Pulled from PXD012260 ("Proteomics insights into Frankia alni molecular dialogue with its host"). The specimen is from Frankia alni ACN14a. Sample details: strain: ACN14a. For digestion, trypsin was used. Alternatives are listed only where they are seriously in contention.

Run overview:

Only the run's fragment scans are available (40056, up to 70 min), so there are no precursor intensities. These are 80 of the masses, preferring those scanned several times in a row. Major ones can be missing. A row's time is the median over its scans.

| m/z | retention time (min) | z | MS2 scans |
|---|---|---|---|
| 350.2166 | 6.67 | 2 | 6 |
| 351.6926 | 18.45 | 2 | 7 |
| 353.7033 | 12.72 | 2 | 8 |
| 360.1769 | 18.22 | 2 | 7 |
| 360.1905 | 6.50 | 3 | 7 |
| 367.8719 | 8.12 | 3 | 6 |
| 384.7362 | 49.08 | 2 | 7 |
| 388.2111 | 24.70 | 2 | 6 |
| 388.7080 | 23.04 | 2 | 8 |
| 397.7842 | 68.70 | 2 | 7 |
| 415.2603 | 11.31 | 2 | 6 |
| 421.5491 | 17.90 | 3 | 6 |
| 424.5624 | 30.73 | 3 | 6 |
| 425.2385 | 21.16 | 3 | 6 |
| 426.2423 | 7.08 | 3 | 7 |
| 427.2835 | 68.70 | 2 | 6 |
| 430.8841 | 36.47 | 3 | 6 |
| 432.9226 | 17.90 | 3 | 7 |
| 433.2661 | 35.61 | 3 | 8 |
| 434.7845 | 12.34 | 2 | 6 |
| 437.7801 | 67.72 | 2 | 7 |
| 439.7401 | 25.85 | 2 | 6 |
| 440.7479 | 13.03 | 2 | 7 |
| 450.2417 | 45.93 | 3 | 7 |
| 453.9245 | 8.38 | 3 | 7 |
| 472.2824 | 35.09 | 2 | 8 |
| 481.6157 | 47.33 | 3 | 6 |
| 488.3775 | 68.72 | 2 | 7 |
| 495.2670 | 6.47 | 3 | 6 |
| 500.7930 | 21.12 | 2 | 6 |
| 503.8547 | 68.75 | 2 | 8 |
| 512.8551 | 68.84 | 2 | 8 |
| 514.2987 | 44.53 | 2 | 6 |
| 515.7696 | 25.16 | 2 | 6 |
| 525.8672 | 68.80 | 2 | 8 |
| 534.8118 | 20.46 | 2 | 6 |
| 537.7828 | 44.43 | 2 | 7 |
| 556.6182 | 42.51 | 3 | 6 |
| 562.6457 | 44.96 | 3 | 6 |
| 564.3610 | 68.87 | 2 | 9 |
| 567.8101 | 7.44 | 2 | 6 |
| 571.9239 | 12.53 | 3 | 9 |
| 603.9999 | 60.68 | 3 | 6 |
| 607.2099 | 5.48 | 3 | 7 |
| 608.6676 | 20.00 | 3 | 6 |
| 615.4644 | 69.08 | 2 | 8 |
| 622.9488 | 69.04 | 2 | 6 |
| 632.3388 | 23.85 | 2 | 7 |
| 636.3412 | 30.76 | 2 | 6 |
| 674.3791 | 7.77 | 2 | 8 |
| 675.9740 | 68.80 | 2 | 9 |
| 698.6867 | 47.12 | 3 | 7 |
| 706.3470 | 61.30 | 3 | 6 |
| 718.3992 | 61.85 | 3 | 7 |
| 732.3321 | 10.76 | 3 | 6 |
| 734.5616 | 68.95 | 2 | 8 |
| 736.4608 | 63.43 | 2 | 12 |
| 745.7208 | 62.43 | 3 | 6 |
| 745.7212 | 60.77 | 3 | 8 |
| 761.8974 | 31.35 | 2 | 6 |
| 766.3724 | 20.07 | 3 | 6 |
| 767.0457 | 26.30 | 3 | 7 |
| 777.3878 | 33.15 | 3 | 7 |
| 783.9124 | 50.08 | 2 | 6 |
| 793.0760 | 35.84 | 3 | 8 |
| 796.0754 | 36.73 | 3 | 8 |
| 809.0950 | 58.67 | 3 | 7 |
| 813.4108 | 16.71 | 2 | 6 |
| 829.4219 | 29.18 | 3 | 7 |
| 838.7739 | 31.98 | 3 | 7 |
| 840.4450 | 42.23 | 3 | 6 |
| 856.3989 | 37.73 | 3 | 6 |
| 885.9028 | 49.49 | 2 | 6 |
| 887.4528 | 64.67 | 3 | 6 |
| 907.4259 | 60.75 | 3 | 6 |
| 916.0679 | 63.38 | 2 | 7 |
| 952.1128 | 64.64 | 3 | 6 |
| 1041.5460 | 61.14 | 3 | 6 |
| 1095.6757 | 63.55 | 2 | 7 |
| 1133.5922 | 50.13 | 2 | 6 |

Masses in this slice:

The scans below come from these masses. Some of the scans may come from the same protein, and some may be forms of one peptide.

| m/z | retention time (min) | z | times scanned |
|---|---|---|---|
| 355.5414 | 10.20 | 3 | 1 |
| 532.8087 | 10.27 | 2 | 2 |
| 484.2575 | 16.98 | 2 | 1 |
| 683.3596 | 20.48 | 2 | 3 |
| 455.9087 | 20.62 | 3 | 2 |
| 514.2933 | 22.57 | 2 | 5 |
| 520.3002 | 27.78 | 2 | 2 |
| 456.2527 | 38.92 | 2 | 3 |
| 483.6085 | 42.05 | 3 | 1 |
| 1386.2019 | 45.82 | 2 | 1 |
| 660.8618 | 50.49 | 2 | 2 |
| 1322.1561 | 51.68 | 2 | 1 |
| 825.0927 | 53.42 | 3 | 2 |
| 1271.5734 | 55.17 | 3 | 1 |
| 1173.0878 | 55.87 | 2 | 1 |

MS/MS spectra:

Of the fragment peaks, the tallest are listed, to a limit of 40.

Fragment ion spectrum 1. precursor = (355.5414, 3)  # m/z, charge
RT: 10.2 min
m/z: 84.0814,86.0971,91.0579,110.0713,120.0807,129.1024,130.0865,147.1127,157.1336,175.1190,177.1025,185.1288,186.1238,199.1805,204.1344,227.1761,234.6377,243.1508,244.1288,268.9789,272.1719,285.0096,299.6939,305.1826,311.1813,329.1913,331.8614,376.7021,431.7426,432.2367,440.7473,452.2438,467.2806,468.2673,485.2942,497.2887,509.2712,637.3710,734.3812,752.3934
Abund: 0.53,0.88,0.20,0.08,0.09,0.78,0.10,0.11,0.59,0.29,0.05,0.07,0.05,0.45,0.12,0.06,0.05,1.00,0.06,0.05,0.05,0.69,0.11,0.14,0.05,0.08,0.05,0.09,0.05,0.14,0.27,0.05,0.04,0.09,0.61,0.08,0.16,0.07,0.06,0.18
Proposed sequence: ALKDKGFTGK (almost certain, 99%)
From: Branched-chain amino acid ABC transporter (FRAAL0725, Q0RSR2)
Ions assigned: 84.0814 (immonium K-NH3); 86.0971 (immonium L/I); 120.0807 (immonium F); 129.1024 (y1-H2O); 130.0865 (y1-NH3); 147.1127 (y1); 157.1336 (a2); 185.1288 (b2); 186.1238 (y2-H2O); 204.1344 (y2); 305.1826 (y3); 331.8614 (y9 3+); 376.7021 (y7 2+); 431.7426 (y8-H2O 2+); 432.2367 (y8-NH3 2+); 440.7473 (y8 2+); 452.2438 (y4); 497.2887 (y9 2+); 509.2712 (y5); 637.3710 (y6); 734.3812 (y7-H2O); 752.3934 (y7)

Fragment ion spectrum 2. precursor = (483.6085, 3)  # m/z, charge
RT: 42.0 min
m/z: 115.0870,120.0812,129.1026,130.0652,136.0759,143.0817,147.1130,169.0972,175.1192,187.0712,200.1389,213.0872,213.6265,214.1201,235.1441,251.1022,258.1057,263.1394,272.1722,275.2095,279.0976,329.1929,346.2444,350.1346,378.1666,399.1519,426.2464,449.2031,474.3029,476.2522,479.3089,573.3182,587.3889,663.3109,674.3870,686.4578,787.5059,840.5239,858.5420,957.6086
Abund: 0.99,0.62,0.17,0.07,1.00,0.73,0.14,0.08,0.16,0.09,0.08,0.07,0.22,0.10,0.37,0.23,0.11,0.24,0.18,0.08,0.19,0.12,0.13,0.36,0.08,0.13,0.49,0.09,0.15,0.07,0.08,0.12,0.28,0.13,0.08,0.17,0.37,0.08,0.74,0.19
Proposed sequence: AAADYVATVLQAKK (almost certain, 99%)
From: Branched-chain amino acid ABC transporter (FRAAL0725, Q0RSR2)
Ions assigned: 115.0870 (a2); 129.1026 (y1-H2O); 136.0759 (immonium Y); 143.0817 (b2); 147.1130 (y1); 187.0712 (internal-AD); 200.1389 (internal-AK); 214.1201 (b3); 251.1022 (internal-DY-CO); 275.2095 (y2); 279.0976 (internal-DY); 346.2444 (y3); 350.1346 (internal-ADY); 378.1666 (internal-DYV); 449.2031 (internal-ADYV); 474.3029 (y4); 479.3089 (y9 2+); 587.3889 (y5); 686.4578 (y6); 787.5059 (y7); 840.5239 (y8-H2O); 858.5420 (y8); 957.6086 (y9)
Likely co-fragmented peptide: VYVNPDADFPGPR/3 at m/z 482.90, with 175.1192 (y1); 263.1394 (b2); 272.1722 (y2); 329.1929 (y3); 426.2464 (y4); 476.2522 (b4); 573.3182 (y5)

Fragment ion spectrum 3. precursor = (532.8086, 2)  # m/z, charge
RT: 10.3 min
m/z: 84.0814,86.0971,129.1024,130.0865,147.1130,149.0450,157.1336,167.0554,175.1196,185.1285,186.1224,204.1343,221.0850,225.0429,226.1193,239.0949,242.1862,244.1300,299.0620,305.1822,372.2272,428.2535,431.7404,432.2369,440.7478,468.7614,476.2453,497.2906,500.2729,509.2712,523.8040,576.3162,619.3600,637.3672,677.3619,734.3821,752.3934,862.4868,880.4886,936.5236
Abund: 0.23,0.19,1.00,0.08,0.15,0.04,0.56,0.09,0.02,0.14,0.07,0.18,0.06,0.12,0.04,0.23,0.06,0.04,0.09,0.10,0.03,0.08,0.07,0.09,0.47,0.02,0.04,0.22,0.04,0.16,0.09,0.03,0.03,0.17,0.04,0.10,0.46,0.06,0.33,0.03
The same neutral mass as scan 1, at another charge and at about the same time. The peaks in common include scan 1's y1, y2, y3, y5, y6, y7, y8 2+ and y9 2+.
Proposed sequence: ALKDKGFTGK (almost certain, 99%)
From: Branched-chain amino acid ABC transporter (FRAAL0725, Q0RSR2)
Ions assigned: 84.0814 (immonium K-NH3); 86.0971 (immonium L/I); 129.1024 (y1-H2O); 130.0865 (y1-NH3); 147.1130 (y1); 157.1336 (a2); 185.1285 (b2); 186.1224 (y2-H2O); 204.1343 (y2); 242.1862 (internal-LK); 244.1300 (internal-KD); 305.1822 (y3); 372.2272 (internal-KDK); 428.2535 (b4); 431.7404 (y8-H2O 2+); 432.2369 (y8-NH3 2+); 440.7478 (y8 2+); 497.2906 (y9 2+); 509.2712 (y5); 523.8040 (precursor-H2O 2+); 619.3600 (y6-H2O); 637.3672 (y6); 734.3821 (y7-H2O); 752.3934 (y7); 880.4886 (y8)

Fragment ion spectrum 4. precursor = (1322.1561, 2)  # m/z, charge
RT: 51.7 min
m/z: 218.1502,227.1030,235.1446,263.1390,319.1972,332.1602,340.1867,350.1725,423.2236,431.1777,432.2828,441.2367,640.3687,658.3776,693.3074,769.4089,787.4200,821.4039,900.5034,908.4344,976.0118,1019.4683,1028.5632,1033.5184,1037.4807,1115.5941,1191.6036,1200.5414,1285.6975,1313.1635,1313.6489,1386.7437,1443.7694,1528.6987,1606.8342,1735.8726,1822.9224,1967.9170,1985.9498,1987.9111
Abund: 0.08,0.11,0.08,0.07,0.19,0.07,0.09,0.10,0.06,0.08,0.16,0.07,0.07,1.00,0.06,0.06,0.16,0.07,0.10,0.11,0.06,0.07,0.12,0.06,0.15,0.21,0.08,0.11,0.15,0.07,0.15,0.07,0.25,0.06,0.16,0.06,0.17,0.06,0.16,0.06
Proposed sequence: VYSLDDKSEYGTGLSGALEPELTAK (almost certain, 99%)
From: Branched-chain amino acid ABC transporter (FRAAL0725, Q0RSR2)
Ions assigned: 218.1502 (y2); 227.1030 (internal-EP); 235.1446 (a2); 263.1390 (b2); 319.1972 (y3); 332.1602 (b3-H2O); 340.1867 (internal-LEP); 350.1725 (b3); 431.1777 (internal-SLDD); 432.2828 (y4); 441.2367 (internal-PELT); 640.3687 (y6-H2O); 658.3776 (y6); 693.3074 (b6); 769.4089 (y7-H2O); 787.4200 (y7); 821.4039 (b7); 900.5034 (y8); 908.4344 (b8); 976.0118 (y19 2+); 1019.4683 (b9-H2O); 1028.5632 (y10); 1033.5184 (y20 2+); 1037.4807 (b9); 1115.5941 (y11); 1200.5414 (b10); 1285.6975 (y13); 1313.1635 (precursor-H2O 2+); 1313.6489 (precursor-NH3 2+); 1386.7437 (y14); 1443.7694 (y15); 1606.8342 (y16); 1735.8726 (y17); 1822.9224 (y18); 1967.9170 (b19-H2O); 1985.9498 (b19)

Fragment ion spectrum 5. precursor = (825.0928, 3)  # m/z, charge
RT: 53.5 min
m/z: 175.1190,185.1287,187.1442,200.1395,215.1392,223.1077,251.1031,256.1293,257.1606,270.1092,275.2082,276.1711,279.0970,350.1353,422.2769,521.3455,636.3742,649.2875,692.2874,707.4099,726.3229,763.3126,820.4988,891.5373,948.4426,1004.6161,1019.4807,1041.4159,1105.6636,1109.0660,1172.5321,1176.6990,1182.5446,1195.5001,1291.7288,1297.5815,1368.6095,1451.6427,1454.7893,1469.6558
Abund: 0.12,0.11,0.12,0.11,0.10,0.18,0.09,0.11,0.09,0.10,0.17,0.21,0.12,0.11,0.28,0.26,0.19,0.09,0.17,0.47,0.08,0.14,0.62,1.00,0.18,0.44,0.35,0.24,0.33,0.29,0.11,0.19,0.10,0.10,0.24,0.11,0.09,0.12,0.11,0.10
Proposed sequence: GAKPGTYSGEAYDATLALADVFKK (almost certain, 99%)
From: Branched-chain amino acid ABC transporter (FRAAL0725, Q0RSR2)
Ions assigned: 185.1287 (internal-LA); 187.1442 (internal-TL-CO); 200.1395 (internal-AK); 215.1392 (internal-TL); 223.1077 (internal-YS-CO); 251.1031 (internal-YS); 256.1293 (internal-PGT); 257.1606 (b3); 275.2082 (y2); 276.1711 (internal-FK); 279.0970 (internal-YD); 350.1353 (internal-AYD); 422.2769 (y3); 521.3455 (y4); 636.3742 (y5); 649.2875 (b13 2+); 707.4099 (y6); 726.3229 (b15-H2O 2+); 820.4988 (y7); 891.5373 (y8); 948.4426 (b10); 1004.6161 (y9); 1019.4807 (b11); 1105.6636 (y10); 1109.0660 (y21 2+); 1176.6990 (y11); 1182.5446 (b12); 1291.7288 (y12); 1297.5815 (b13); 1368.6095 (b14); 1451.6427 (b15-H2O); 1454.7893 (y13); 1469.6558 (b15)

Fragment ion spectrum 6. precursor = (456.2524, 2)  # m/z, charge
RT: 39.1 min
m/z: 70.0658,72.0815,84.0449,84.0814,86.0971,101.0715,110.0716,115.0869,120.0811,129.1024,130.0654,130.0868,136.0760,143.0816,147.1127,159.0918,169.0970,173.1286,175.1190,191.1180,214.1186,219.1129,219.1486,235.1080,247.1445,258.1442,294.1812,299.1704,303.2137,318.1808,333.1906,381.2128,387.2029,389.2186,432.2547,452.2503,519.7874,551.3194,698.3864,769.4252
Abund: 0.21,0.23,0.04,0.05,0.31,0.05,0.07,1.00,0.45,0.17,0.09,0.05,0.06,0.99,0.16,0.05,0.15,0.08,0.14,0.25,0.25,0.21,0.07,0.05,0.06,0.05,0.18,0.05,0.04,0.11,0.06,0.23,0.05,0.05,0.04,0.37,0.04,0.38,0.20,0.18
Proposed sequence: AAAFVASFK (almost certain, 99%)
From: Branched-chain amino acid ABC transporter (FRAAL0725, Q0RSR2)
Ions assigned: 72.0815 (immonium V); 84.0814 (immonium K-NH3); 115.0869 (a2); 120.0811 (immonium F); 129.1024 (y1-H2O); 130.0868 (y1-NH3); 143.0816 (b2); 147.1127 (y1); 191.1180 (internal-AF-CO); 214.1186 (b3); 219.1129 (internal-AF); 219.1486 (internal-FV-CO); 235.1080 (internal-SF); 247.1445 (internal-FV); 258.1442 (internal-VAS); 294.1812 (y2); 318.1808 (internal-AFV); 381.2128 (y3); 389.2186 (internal-AAFV); 452.2503 (y4); 551.3194 (y5); 698.3864 (y6); 769.4252 (y7)

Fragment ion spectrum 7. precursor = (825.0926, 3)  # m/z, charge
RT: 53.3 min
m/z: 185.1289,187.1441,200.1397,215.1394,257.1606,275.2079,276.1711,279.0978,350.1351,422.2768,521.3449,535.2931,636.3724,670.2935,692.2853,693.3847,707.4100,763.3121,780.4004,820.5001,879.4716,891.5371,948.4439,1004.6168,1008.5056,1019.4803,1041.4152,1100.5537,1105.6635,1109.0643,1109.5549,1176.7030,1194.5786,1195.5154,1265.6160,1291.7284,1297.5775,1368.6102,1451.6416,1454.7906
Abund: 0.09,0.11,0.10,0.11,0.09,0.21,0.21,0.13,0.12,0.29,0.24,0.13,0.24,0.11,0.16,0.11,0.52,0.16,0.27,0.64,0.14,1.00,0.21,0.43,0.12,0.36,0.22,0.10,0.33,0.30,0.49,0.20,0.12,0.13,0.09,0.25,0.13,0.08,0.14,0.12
The same precursor as scan 5 and at about the same time. Recurring here: scan 5's y7, y8, y9, y10, y11, y12, y13 and y21 2+.
Proposed sequence: GAKPGTYSGEAYDATLALADVFKK (almost certain, 99%)
From: Branched-chain amino acid ABC transporter (FRAAL0725, Q0RSR2)
Ions assigned: 185.1289 (internal-LA); 187.1441 (internal-TL-CO); 200.1397 (internal-AK); 215.1394 (internal-TL); 257.1606 (b3); 275.2079 (y2); 276.1711 (internal-FK); 279.0978 (internal-YD); 350.1351 (internal-AYD); 422.2768 (y3); 521.3449 (y4); 636.3724 (y5); 707.4100 (y6); 820.5001 (y7); 891.5371 (y8); 948.4439 (b10); 1004.6168 (y9); 1019.4803 (b11); 1100.5537 (y21-NH3 2+); 1105.6635 (y10); 1109.0643 (y21 2+); 1176.7030 (y11); 1291.7284 (y12); 1297.5775 (b13); 1368.6102 (b14); 1451.6416 (b15-H2O); 1454.7906 (y13)

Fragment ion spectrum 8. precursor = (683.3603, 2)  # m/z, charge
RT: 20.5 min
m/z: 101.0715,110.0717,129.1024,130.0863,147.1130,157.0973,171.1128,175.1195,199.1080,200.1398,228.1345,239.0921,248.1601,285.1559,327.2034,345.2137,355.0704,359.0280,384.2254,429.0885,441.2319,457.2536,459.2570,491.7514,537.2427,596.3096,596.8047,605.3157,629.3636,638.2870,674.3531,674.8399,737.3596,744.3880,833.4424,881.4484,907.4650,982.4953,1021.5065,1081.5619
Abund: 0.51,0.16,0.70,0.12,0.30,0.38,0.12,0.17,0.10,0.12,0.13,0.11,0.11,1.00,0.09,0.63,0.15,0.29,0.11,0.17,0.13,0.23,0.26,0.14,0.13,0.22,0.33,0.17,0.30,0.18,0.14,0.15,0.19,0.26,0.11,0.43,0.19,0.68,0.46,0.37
Proposed sequence: GVQVTHDGINPTK (almost certain, 99%)
From: Branched-chain amino acid ABC transporter (FRAAL0725, Q0RSR2)
Ions assigned: 101.0715 (immonium Q); 110.0717 (immonium H); 129.1024 (a2); 130.0863 (y1-NH3); 147.1130 (y1); 157.0973 (b2); 171.1128 (internal-GI); 199.1080 (internal-PT); 200.1398 (internal-VQ-CO); 228.1345 (internal-VQ); 248.1601 (y2); 285.1559 (b3); 327.2034 (y3-H2O); 345.2137 (y3); 384.2254 (b4); 441.2319 (y8 2+); 459.2570 (y4); 491.7514 (y9 2+); 596.3096 (y11-H2O 2+); 596.8047 (y11-NH3 2+); 605.3157 (y11 2+); 629.3636 (y6); 674.3531 (precursor-H2O 2+); 737.3596 (b7); 744.3880 (y7); 881.4484 (y8); 907.4650 (b9); 982.4953 (y9); 1021.5065 (b10); 1081.5619 (y10)

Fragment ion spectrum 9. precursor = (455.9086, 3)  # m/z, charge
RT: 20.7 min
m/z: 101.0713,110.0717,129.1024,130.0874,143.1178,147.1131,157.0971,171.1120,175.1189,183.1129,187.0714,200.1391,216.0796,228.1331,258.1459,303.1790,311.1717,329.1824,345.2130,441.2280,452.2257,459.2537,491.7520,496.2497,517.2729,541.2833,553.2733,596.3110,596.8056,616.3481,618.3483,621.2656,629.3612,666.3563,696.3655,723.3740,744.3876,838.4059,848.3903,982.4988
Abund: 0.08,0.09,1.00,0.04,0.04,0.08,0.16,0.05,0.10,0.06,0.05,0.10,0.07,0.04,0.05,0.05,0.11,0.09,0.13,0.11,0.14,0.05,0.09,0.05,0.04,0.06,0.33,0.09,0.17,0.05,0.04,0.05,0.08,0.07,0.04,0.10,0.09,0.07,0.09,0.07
Same neutral mass as scan 8, in a different charge state and at about the same time. The peaks in common include scan 8's y1, y3, y4, y6, y7, y8 2+, y9 and y9 2+.
Proposed sequence: GVQVTHDGINPTK (almost certain, 99%)
From: Branched-chain amino acid ABC transporter (FRAAL0725, Q0RSR2)
Ions assigned: 101.0713 (immonium Q); 110.0717 (immonium H); 129.1024 (a2); 130.0874 (y1-NH3); 143.1178 (internal-GI-CO); 147.1131 (y1); 157.0971 (b2); 171.1120 (internal-GI); 200.1391 (internal-VQ-CO); 228.1331 (internal-VQ); 311.1717 (internal-QVT-H2O); 329.1824 (internal-QVT); 345.2130 (y3); 441.2280 (y8 2+); 459.2537 (y4); 491.7520 (y9 2+); 541.2833 (y10 2+); 596.3110 (y11-H2O 2+); 596.8056 (y11-NH3 2+); 629.3612 (y6); 744.3876 (y7); 982.4988 (y9)

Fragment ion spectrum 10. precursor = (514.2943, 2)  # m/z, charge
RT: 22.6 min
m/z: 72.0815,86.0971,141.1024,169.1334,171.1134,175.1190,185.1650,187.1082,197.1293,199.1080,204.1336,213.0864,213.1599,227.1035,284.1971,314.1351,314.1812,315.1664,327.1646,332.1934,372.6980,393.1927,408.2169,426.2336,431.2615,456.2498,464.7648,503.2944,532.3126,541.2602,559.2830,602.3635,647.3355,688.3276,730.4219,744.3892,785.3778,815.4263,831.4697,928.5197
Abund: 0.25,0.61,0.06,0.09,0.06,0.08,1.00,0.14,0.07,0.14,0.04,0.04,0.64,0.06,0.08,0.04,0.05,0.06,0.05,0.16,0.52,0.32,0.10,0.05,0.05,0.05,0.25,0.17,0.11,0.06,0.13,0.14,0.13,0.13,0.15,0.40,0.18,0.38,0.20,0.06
Proposed sequence: VIAPDTVQGK (almost certain, 99%)
From: Branched-chain amino acid ABC transporter (FRAAL0725, Q0RSR2)
Ions assigned: 72.0815 (immonium V); 86.0971 (immonium L/I); 185.1650 (a2); 187.1082 (y2-NH3); 204.1336 (y2); 213.0864 (internal-PD); 213.1599 (b2); 284.1971 (b3); 314.1351 (internal-PDT); 314.1812 (y3-H2O); 315.1664 (y3-NH3); 332.1934 (y3); 372.6980 (y7 2+); 408.2169 (y8 2+); 431.2615 (y4); 456.2498 (y9-NH3 2+); 532.3126 (y5); 541.2602 (internal-PDTVQ); 647.3355 (y6); 744.3892 (y7); 815.4263 (y8)

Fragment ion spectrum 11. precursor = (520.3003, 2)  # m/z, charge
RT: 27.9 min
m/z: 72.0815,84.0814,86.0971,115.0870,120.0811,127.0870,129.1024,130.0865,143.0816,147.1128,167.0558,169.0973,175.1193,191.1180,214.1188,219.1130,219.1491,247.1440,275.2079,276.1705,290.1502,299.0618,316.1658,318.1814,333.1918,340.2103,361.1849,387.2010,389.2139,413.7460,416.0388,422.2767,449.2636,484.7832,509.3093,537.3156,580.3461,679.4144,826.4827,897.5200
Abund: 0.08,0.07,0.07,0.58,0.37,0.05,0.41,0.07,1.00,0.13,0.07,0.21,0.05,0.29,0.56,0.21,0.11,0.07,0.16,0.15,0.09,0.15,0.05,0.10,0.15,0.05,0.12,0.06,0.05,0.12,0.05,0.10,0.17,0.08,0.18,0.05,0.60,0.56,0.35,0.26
Relative to scan 6, this peptide measures about 128.10 Da heavier. Recurring here: scan 6's b2, b3 and y1. Moved by the same mass: that scan's y2 to 422.2767 (y3 here), y3 to 509.3093 (y4 here), y4 to 580.3461 (y5 here), y5 to 679.4144 (y6 here), y6 to 826.4827 (y7 here).
Proposed sequence: AAAFVASFKK (almost certain, 99%)
From: Branched-chain amino acid ABC transporter (FRAAL0725, Q0RSR2)
Ions assigned: 72.0815 (immonium V); 84.0814 (immonium K-NH3); 115.0870 (a2); 120.0811 (immonium F); 129.1024 (y1-H2O); 130.0865 (y1-NH3); 143.0816 (b2); 147.1128 (y1); 191.1180 (internal-AF-CO); 214.1188 (b3); 219.1130 (internal-AF); 219.1491 (internal-FV-CO); 247.1440 (internal-FV); 275.2079 (y2); 276.1705 (internal-FK); 290.1502 (internal-AAF); 318.1814 (internal-AFV); 333.1918 (a4); 340.2103 (y6 2+); 361.1849 (b4); 413.7460 (y7 2+); 422.2767 (y3); 449.2636 (y8 2+); 484.7832 (y9 2+); 509.3093 (y4); 580.3461 (y5); 679.4144 (y6); 826.4827 (y7); 897.5200 (y8)

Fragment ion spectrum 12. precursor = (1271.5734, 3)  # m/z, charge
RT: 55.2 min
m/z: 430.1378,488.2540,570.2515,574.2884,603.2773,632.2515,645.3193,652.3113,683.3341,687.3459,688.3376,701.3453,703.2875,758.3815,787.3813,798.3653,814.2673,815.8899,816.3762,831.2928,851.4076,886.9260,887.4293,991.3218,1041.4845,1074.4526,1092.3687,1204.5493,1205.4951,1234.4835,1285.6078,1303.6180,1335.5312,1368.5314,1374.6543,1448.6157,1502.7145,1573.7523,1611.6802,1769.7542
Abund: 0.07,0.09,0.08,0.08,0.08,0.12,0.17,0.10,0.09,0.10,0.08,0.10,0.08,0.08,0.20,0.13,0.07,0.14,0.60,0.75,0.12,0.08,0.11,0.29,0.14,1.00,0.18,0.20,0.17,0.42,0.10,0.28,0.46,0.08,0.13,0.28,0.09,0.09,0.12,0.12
Proposed sequence: IASGDGSLDPQYVAQAGAAAAEGTYLTC(cam)PC(cam)GDANTDPK (highly likely, 90%)
From: Branched-chain amino acid ABC transporter (FRAAL0725, Q0RSR2)
Ions assigned: 430.1378 (internal-PC(cam)GD); 488.2540 (internal-PQYV); 570.2515 (b7-H2O); 574.2884 (y5); 645.3193 (y6); 683.3341 (b8-H2O); 687.3459 (internal-PQYVAQ); 701.3453 (b8); 798.3653 (b9-H2O); 816.3762 (b9); 1041.4845 (b11); 1074.4526 (y10); 1204.5493 (b12); 1234.4835 (y11); 1285.6078 (b13-H2O); 1303.6180 (b13); 1335.5312 (y12); 1374.6543 (b14); 1448.6157 (y13); 1502.7145 (b15); 1573.7523 (b16); 1611.6802 (y14); 1769.7542 (y16)

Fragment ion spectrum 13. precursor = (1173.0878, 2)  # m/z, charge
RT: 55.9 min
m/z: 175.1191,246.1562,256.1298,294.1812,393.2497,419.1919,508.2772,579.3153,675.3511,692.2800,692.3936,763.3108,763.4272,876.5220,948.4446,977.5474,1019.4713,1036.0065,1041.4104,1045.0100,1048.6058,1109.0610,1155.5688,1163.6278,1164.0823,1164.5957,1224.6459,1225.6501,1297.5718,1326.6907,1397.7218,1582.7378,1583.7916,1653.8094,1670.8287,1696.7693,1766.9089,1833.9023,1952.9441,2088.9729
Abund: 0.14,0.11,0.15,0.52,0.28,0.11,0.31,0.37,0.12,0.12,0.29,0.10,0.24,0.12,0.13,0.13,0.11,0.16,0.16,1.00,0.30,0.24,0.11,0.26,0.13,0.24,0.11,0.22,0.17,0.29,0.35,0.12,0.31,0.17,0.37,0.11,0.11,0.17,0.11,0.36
Relative to scan 7, this peptide measures about 128.09 Da lighter. Recurring here: that scan's b10, b11 and b13. Moved by the same mass: scan 7's y3 to 294.1812 (y2 here), y4 to 393.2497 (y3 here), y5 to 508.2772 (y4 here), y6 to 579.3153 (y5 here), y7 to 692.3936 (y6 here).
Proposed sequence: GAKPGTYSGEAYDATLALADVFK (almost certain, 99%)
From: Branched-chain amino acid ABC transporter (FRAAL0725, Q0RSR2)
Ions assigned: 256.1298 (internal-PGT); 294.1812 (y2); 393.2497 (y3); 419.1919 (internal-PGTY); 508.2772 (y4); 579.3153 (y5); 675.3511 (b7); 692.3936 (y6); 763.4272 (y7); 876.5220 (y8); 948.4446 (b10); 1019.4713 (b11); 1036.0065 (y20-H2O 2+); 1045.0100 (y20 2+); 1048.6058 (y10); 1109.0610 (y21 2+); 1163.6278 (y11); 1164.0823 (precursor-H2O 2+); 1297.5718 (b13); 1326.6907 (y12); 1397.7218 (y13); 1582.7378 (b16); 1583.7916 (y15); 1653.8094 (y16-NH3); 1670.8287 (y16); 1833.9023 (y17); 1952.9441 (b20)

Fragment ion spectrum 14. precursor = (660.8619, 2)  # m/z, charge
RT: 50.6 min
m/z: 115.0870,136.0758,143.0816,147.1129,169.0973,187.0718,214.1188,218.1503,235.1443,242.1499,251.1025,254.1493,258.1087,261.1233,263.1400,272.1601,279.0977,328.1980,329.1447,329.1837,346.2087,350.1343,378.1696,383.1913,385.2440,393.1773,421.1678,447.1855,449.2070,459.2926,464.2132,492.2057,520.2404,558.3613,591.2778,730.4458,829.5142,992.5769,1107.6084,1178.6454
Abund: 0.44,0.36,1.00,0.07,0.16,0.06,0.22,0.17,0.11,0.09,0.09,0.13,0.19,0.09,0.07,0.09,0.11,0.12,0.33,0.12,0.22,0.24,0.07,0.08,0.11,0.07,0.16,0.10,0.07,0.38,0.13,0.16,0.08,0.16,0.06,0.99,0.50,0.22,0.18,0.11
Compared with scan 2, the neutral mass is about 128.09 Da lighter. Shared peaks include scan 2's b2, b3 and y1. Moved by the same mass: that scan's y3 to 218.1503 (y2 here), y4 to 346.2087 (y3 here), y5 to 459.2926 (y4 here), y6 to 558.3613 (y5 here), y8 to 730.4458 (y7 here).
Proposed sequence: AAADYVATVLQAK (almost certain, 99%)
From: Branched-chain amino acid ABC transporter (FRAAL0725, Q0RSR2)
Ions assigned: 115.0870 (a2); 136.0758 (immonium Y); 143.0816 (b2); 147.1129 (y1); 187.0718 (internal-AD); 214.1188 (b3); 218.1503 (y2); 235.1443 (internal-YV-CO); 242.1499 (internal-LQ); 251.1025 (internal-DY-CO); 254.1493 (internal-VAT-H2O); 258.1087 (internal-AAD); 263.1400 (internal-YV); 272.1601 (internal-VAT); 279.0977 (internal-DY); 328.1980 (y3-H2O); 329.1447 (b4); 329.1837 (y3-NH3); 346.2087 (y3); 350.1343 (internal-ADY); 385.2440 (internal-ATVL); 449.2070 (internal-ADYV); 459.2926 (y4); 464.2132 (a5); 492.2057 (b5); 558.3613 (y5); 591.2778 (b6); 730.4458 (y7); 829.5142 (y8); 992.5769 (y9); 1107.6084 (y10); 1178.6454 (y11)

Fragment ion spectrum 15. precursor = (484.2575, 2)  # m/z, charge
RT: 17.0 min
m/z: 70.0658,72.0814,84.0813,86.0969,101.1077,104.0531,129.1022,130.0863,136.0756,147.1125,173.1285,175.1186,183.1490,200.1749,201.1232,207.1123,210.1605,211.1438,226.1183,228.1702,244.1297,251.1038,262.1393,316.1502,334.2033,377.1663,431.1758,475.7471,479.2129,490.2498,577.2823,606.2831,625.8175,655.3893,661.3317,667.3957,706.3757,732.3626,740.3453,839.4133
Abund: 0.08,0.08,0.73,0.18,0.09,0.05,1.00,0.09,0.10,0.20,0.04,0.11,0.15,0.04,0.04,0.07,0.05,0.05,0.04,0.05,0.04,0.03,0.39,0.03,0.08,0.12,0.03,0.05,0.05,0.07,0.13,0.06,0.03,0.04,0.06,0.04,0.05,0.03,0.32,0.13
Proposed sequence: KVYSLDDK (almost certain, 99%)
From: Branched-chain amino acid ABC transporter (FRAAL0725, Q0RSR2)
Ions assigned: 72.0814 (immonium V); 84.0813 (immonium K-NH3); 86.0969 (immonium L/I); 101.1077 (a1); 129.1022 (y1-H2O); 130.0863 (y1-NH3); 136.0756 (immonium Y); 147.1125 (y1); 173.1285 (internal-SL-CO); 200.1749 (a2); 201.1232 (internal-SL); 210.1605 (b2-H2O); 211.1438 (b2-NH3); 228.1702 (b2); 244.1297 (y2-H2O); 251.1038 (internal-YS); 262.1393 (y2); 316.1502 (internal-SLD); 377.1663 (y3); 431.1758 (internal-SLDD); 475.7471 (precursor-NH3 2+); 479.2129 (internal-YSLD); 490.2498 (y4); 577.2823 (y5); 706.3757 (b6); 740.3453 (y6); 839.4133 (y7)

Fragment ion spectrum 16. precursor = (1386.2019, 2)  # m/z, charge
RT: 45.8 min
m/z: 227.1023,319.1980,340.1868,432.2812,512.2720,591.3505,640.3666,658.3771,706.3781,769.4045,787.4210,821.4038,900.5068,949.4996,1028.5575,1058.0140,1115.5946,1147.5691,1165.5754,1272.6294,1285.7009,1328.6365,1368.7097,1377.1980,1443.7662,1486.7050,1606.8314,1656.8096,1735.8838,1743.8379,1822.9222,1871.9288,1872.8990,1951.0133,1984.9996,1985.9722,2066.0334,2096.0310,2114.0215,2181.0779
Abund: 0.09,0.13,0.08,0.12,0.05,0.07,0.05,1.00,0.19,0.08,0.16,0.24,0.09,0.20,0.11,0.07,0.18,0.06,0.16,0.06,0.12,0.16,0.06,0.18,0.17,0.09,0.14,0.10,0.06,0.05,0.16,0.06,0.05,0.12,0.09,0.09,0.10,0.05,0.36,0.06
Relative to scan 4, the neutral mass is about 128.09 Da heavier. The peaks in common include scan 4's y8, y10, y11, y13, y15, y16, y17 and y18. Moved by the same mass: that scan's b6 to 821.4038 (b7 here), b7 to 949.4996 (b8 here), b9 to 1165.5754 (b10 here), b10 to 1328.6365 (b11 here), b19 to 2114.0215 (b20 here).
Proposed sequence: KVYSLDDKSEYGTGLSGALEPELTAK (almost certain, 99%)
From: Branched-chain amino acid ABC transporter (FRAAL0725, Q0RSR2)
Ions assigned: 227.1023 (internal-EP); 319.1980 (y3); 340.1868 (internal-LEP); 432.2812 (y4); 512.2720 (internal-PELTA); 591.3505 (b5); 640.3666 (y6-H2O); 658.3771 (y6); 706.3781 (b6); 769.4045 (y7-H2O); 787.4210 (y7); 821.4038 (b7); 900.5068 (y8); 949.4996 (b8); 1028.5575 (y10); 1115.5946 (y11); 1147.5691 (y22 2+); 1165.5754 (b10); 1272.6294 (y24 2+); 1285.7009 (y13); 1328.6365 (b11); 1377.1980 (precursor-H2O 2+); 1443.7662 (y15); 1486.7050 (b13); 1606.8314 (y16); 1656.8096 (b15); 1735.8838 (y17); 1743.8379 (b16); 1822.9222 (y18); 1951.0133 (y19); 1984.9996 (b19); 2066.0334 (y20); 2096.0310 (b20-H2O); 2114.0215 (b20); 2181.0779 (y21)

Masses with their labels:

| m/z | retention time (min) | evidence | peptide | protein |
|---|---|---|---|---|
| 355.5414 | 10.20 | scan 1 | ALKDKGFTGK | Branched-chain amino acid ABC transporter (Q0RSR2) |
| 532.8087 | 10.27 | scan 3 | ALKDKGFTGK | Branched-chain amino acid ABC transporter (Q0RSR2) |
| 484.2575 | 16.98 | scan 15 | KVYSLDDK | Branched-chain amino acid ABC transporter (Q0RSR2) |
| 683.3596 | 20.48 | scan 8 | GVQVTHDGINPTK | Branched-chain amino acid ABC transporter (Q0RSR2) |
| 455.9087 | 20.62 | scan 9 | GVQVTHDGINPTK | Branched-chain amino acid ABC transporter (Q0RSR2) |
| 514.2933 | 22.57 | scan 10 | VIAPDTVQGK | Branched-chain amino acid ABC transporter (Q0RSR2) |
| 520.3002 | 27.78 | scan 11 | AAAFVASFKK | Branched-chain amino acid ABC transporter (Q0RSR2) |
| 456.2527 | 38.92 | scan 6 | AAAFVASFK | Branched-chain amino acid ABC transporter (Q0RSR2) |
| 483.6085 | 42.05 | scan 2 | AAADYVATVLQAKK | Branched-chain amino acid ABC transporter (Q0RSR2) |
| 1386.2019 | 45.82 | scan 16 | KVYSLDDKSEYGTGLSGALEPELTAK | Branched-chain amino acid ABC transporter (Q0RSR2) |
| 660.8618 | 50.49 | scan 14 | AAADYVATVLQAK | Branched-chain amino acid ABC transporter (Q0RSR2) |
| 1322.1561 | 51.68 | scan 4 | VYSLDDKSEYGTGLSGALEPELTAK | Branched-chain amino acid ABC transporter (Q0RSR2) |
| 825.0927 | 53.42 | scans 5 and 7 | GAKPGTYSGEAYDATLALADVFKK | Branched-chain amino acid ABC transporter (Q0RSR2) |
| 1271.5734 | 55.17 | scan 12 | IASGDGSLDPQYVAQAGAAAAEGTYLTC(cam)PC(cam)GDANTDPK | Branched-chain amino acid ABC transporter (Q0RSR2) |
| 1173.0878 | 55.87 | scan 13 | GAKPGTYSGEAYDATLALADVFK | Branched-chain amino acid ABC transporter (Q0RSR2) |

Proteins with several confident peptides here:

- Scans 1, 2, 3, 4, 5, 6, 7, 8, 9, 10, 11, 12, 13, 14, 15 and 16: 13 peptides of Branched-chain amino acid ABC transporter (FRAAL0725, Q0RSR2). These scans cover residues 136-197, 229-286 and 290-313 of its 374 residues.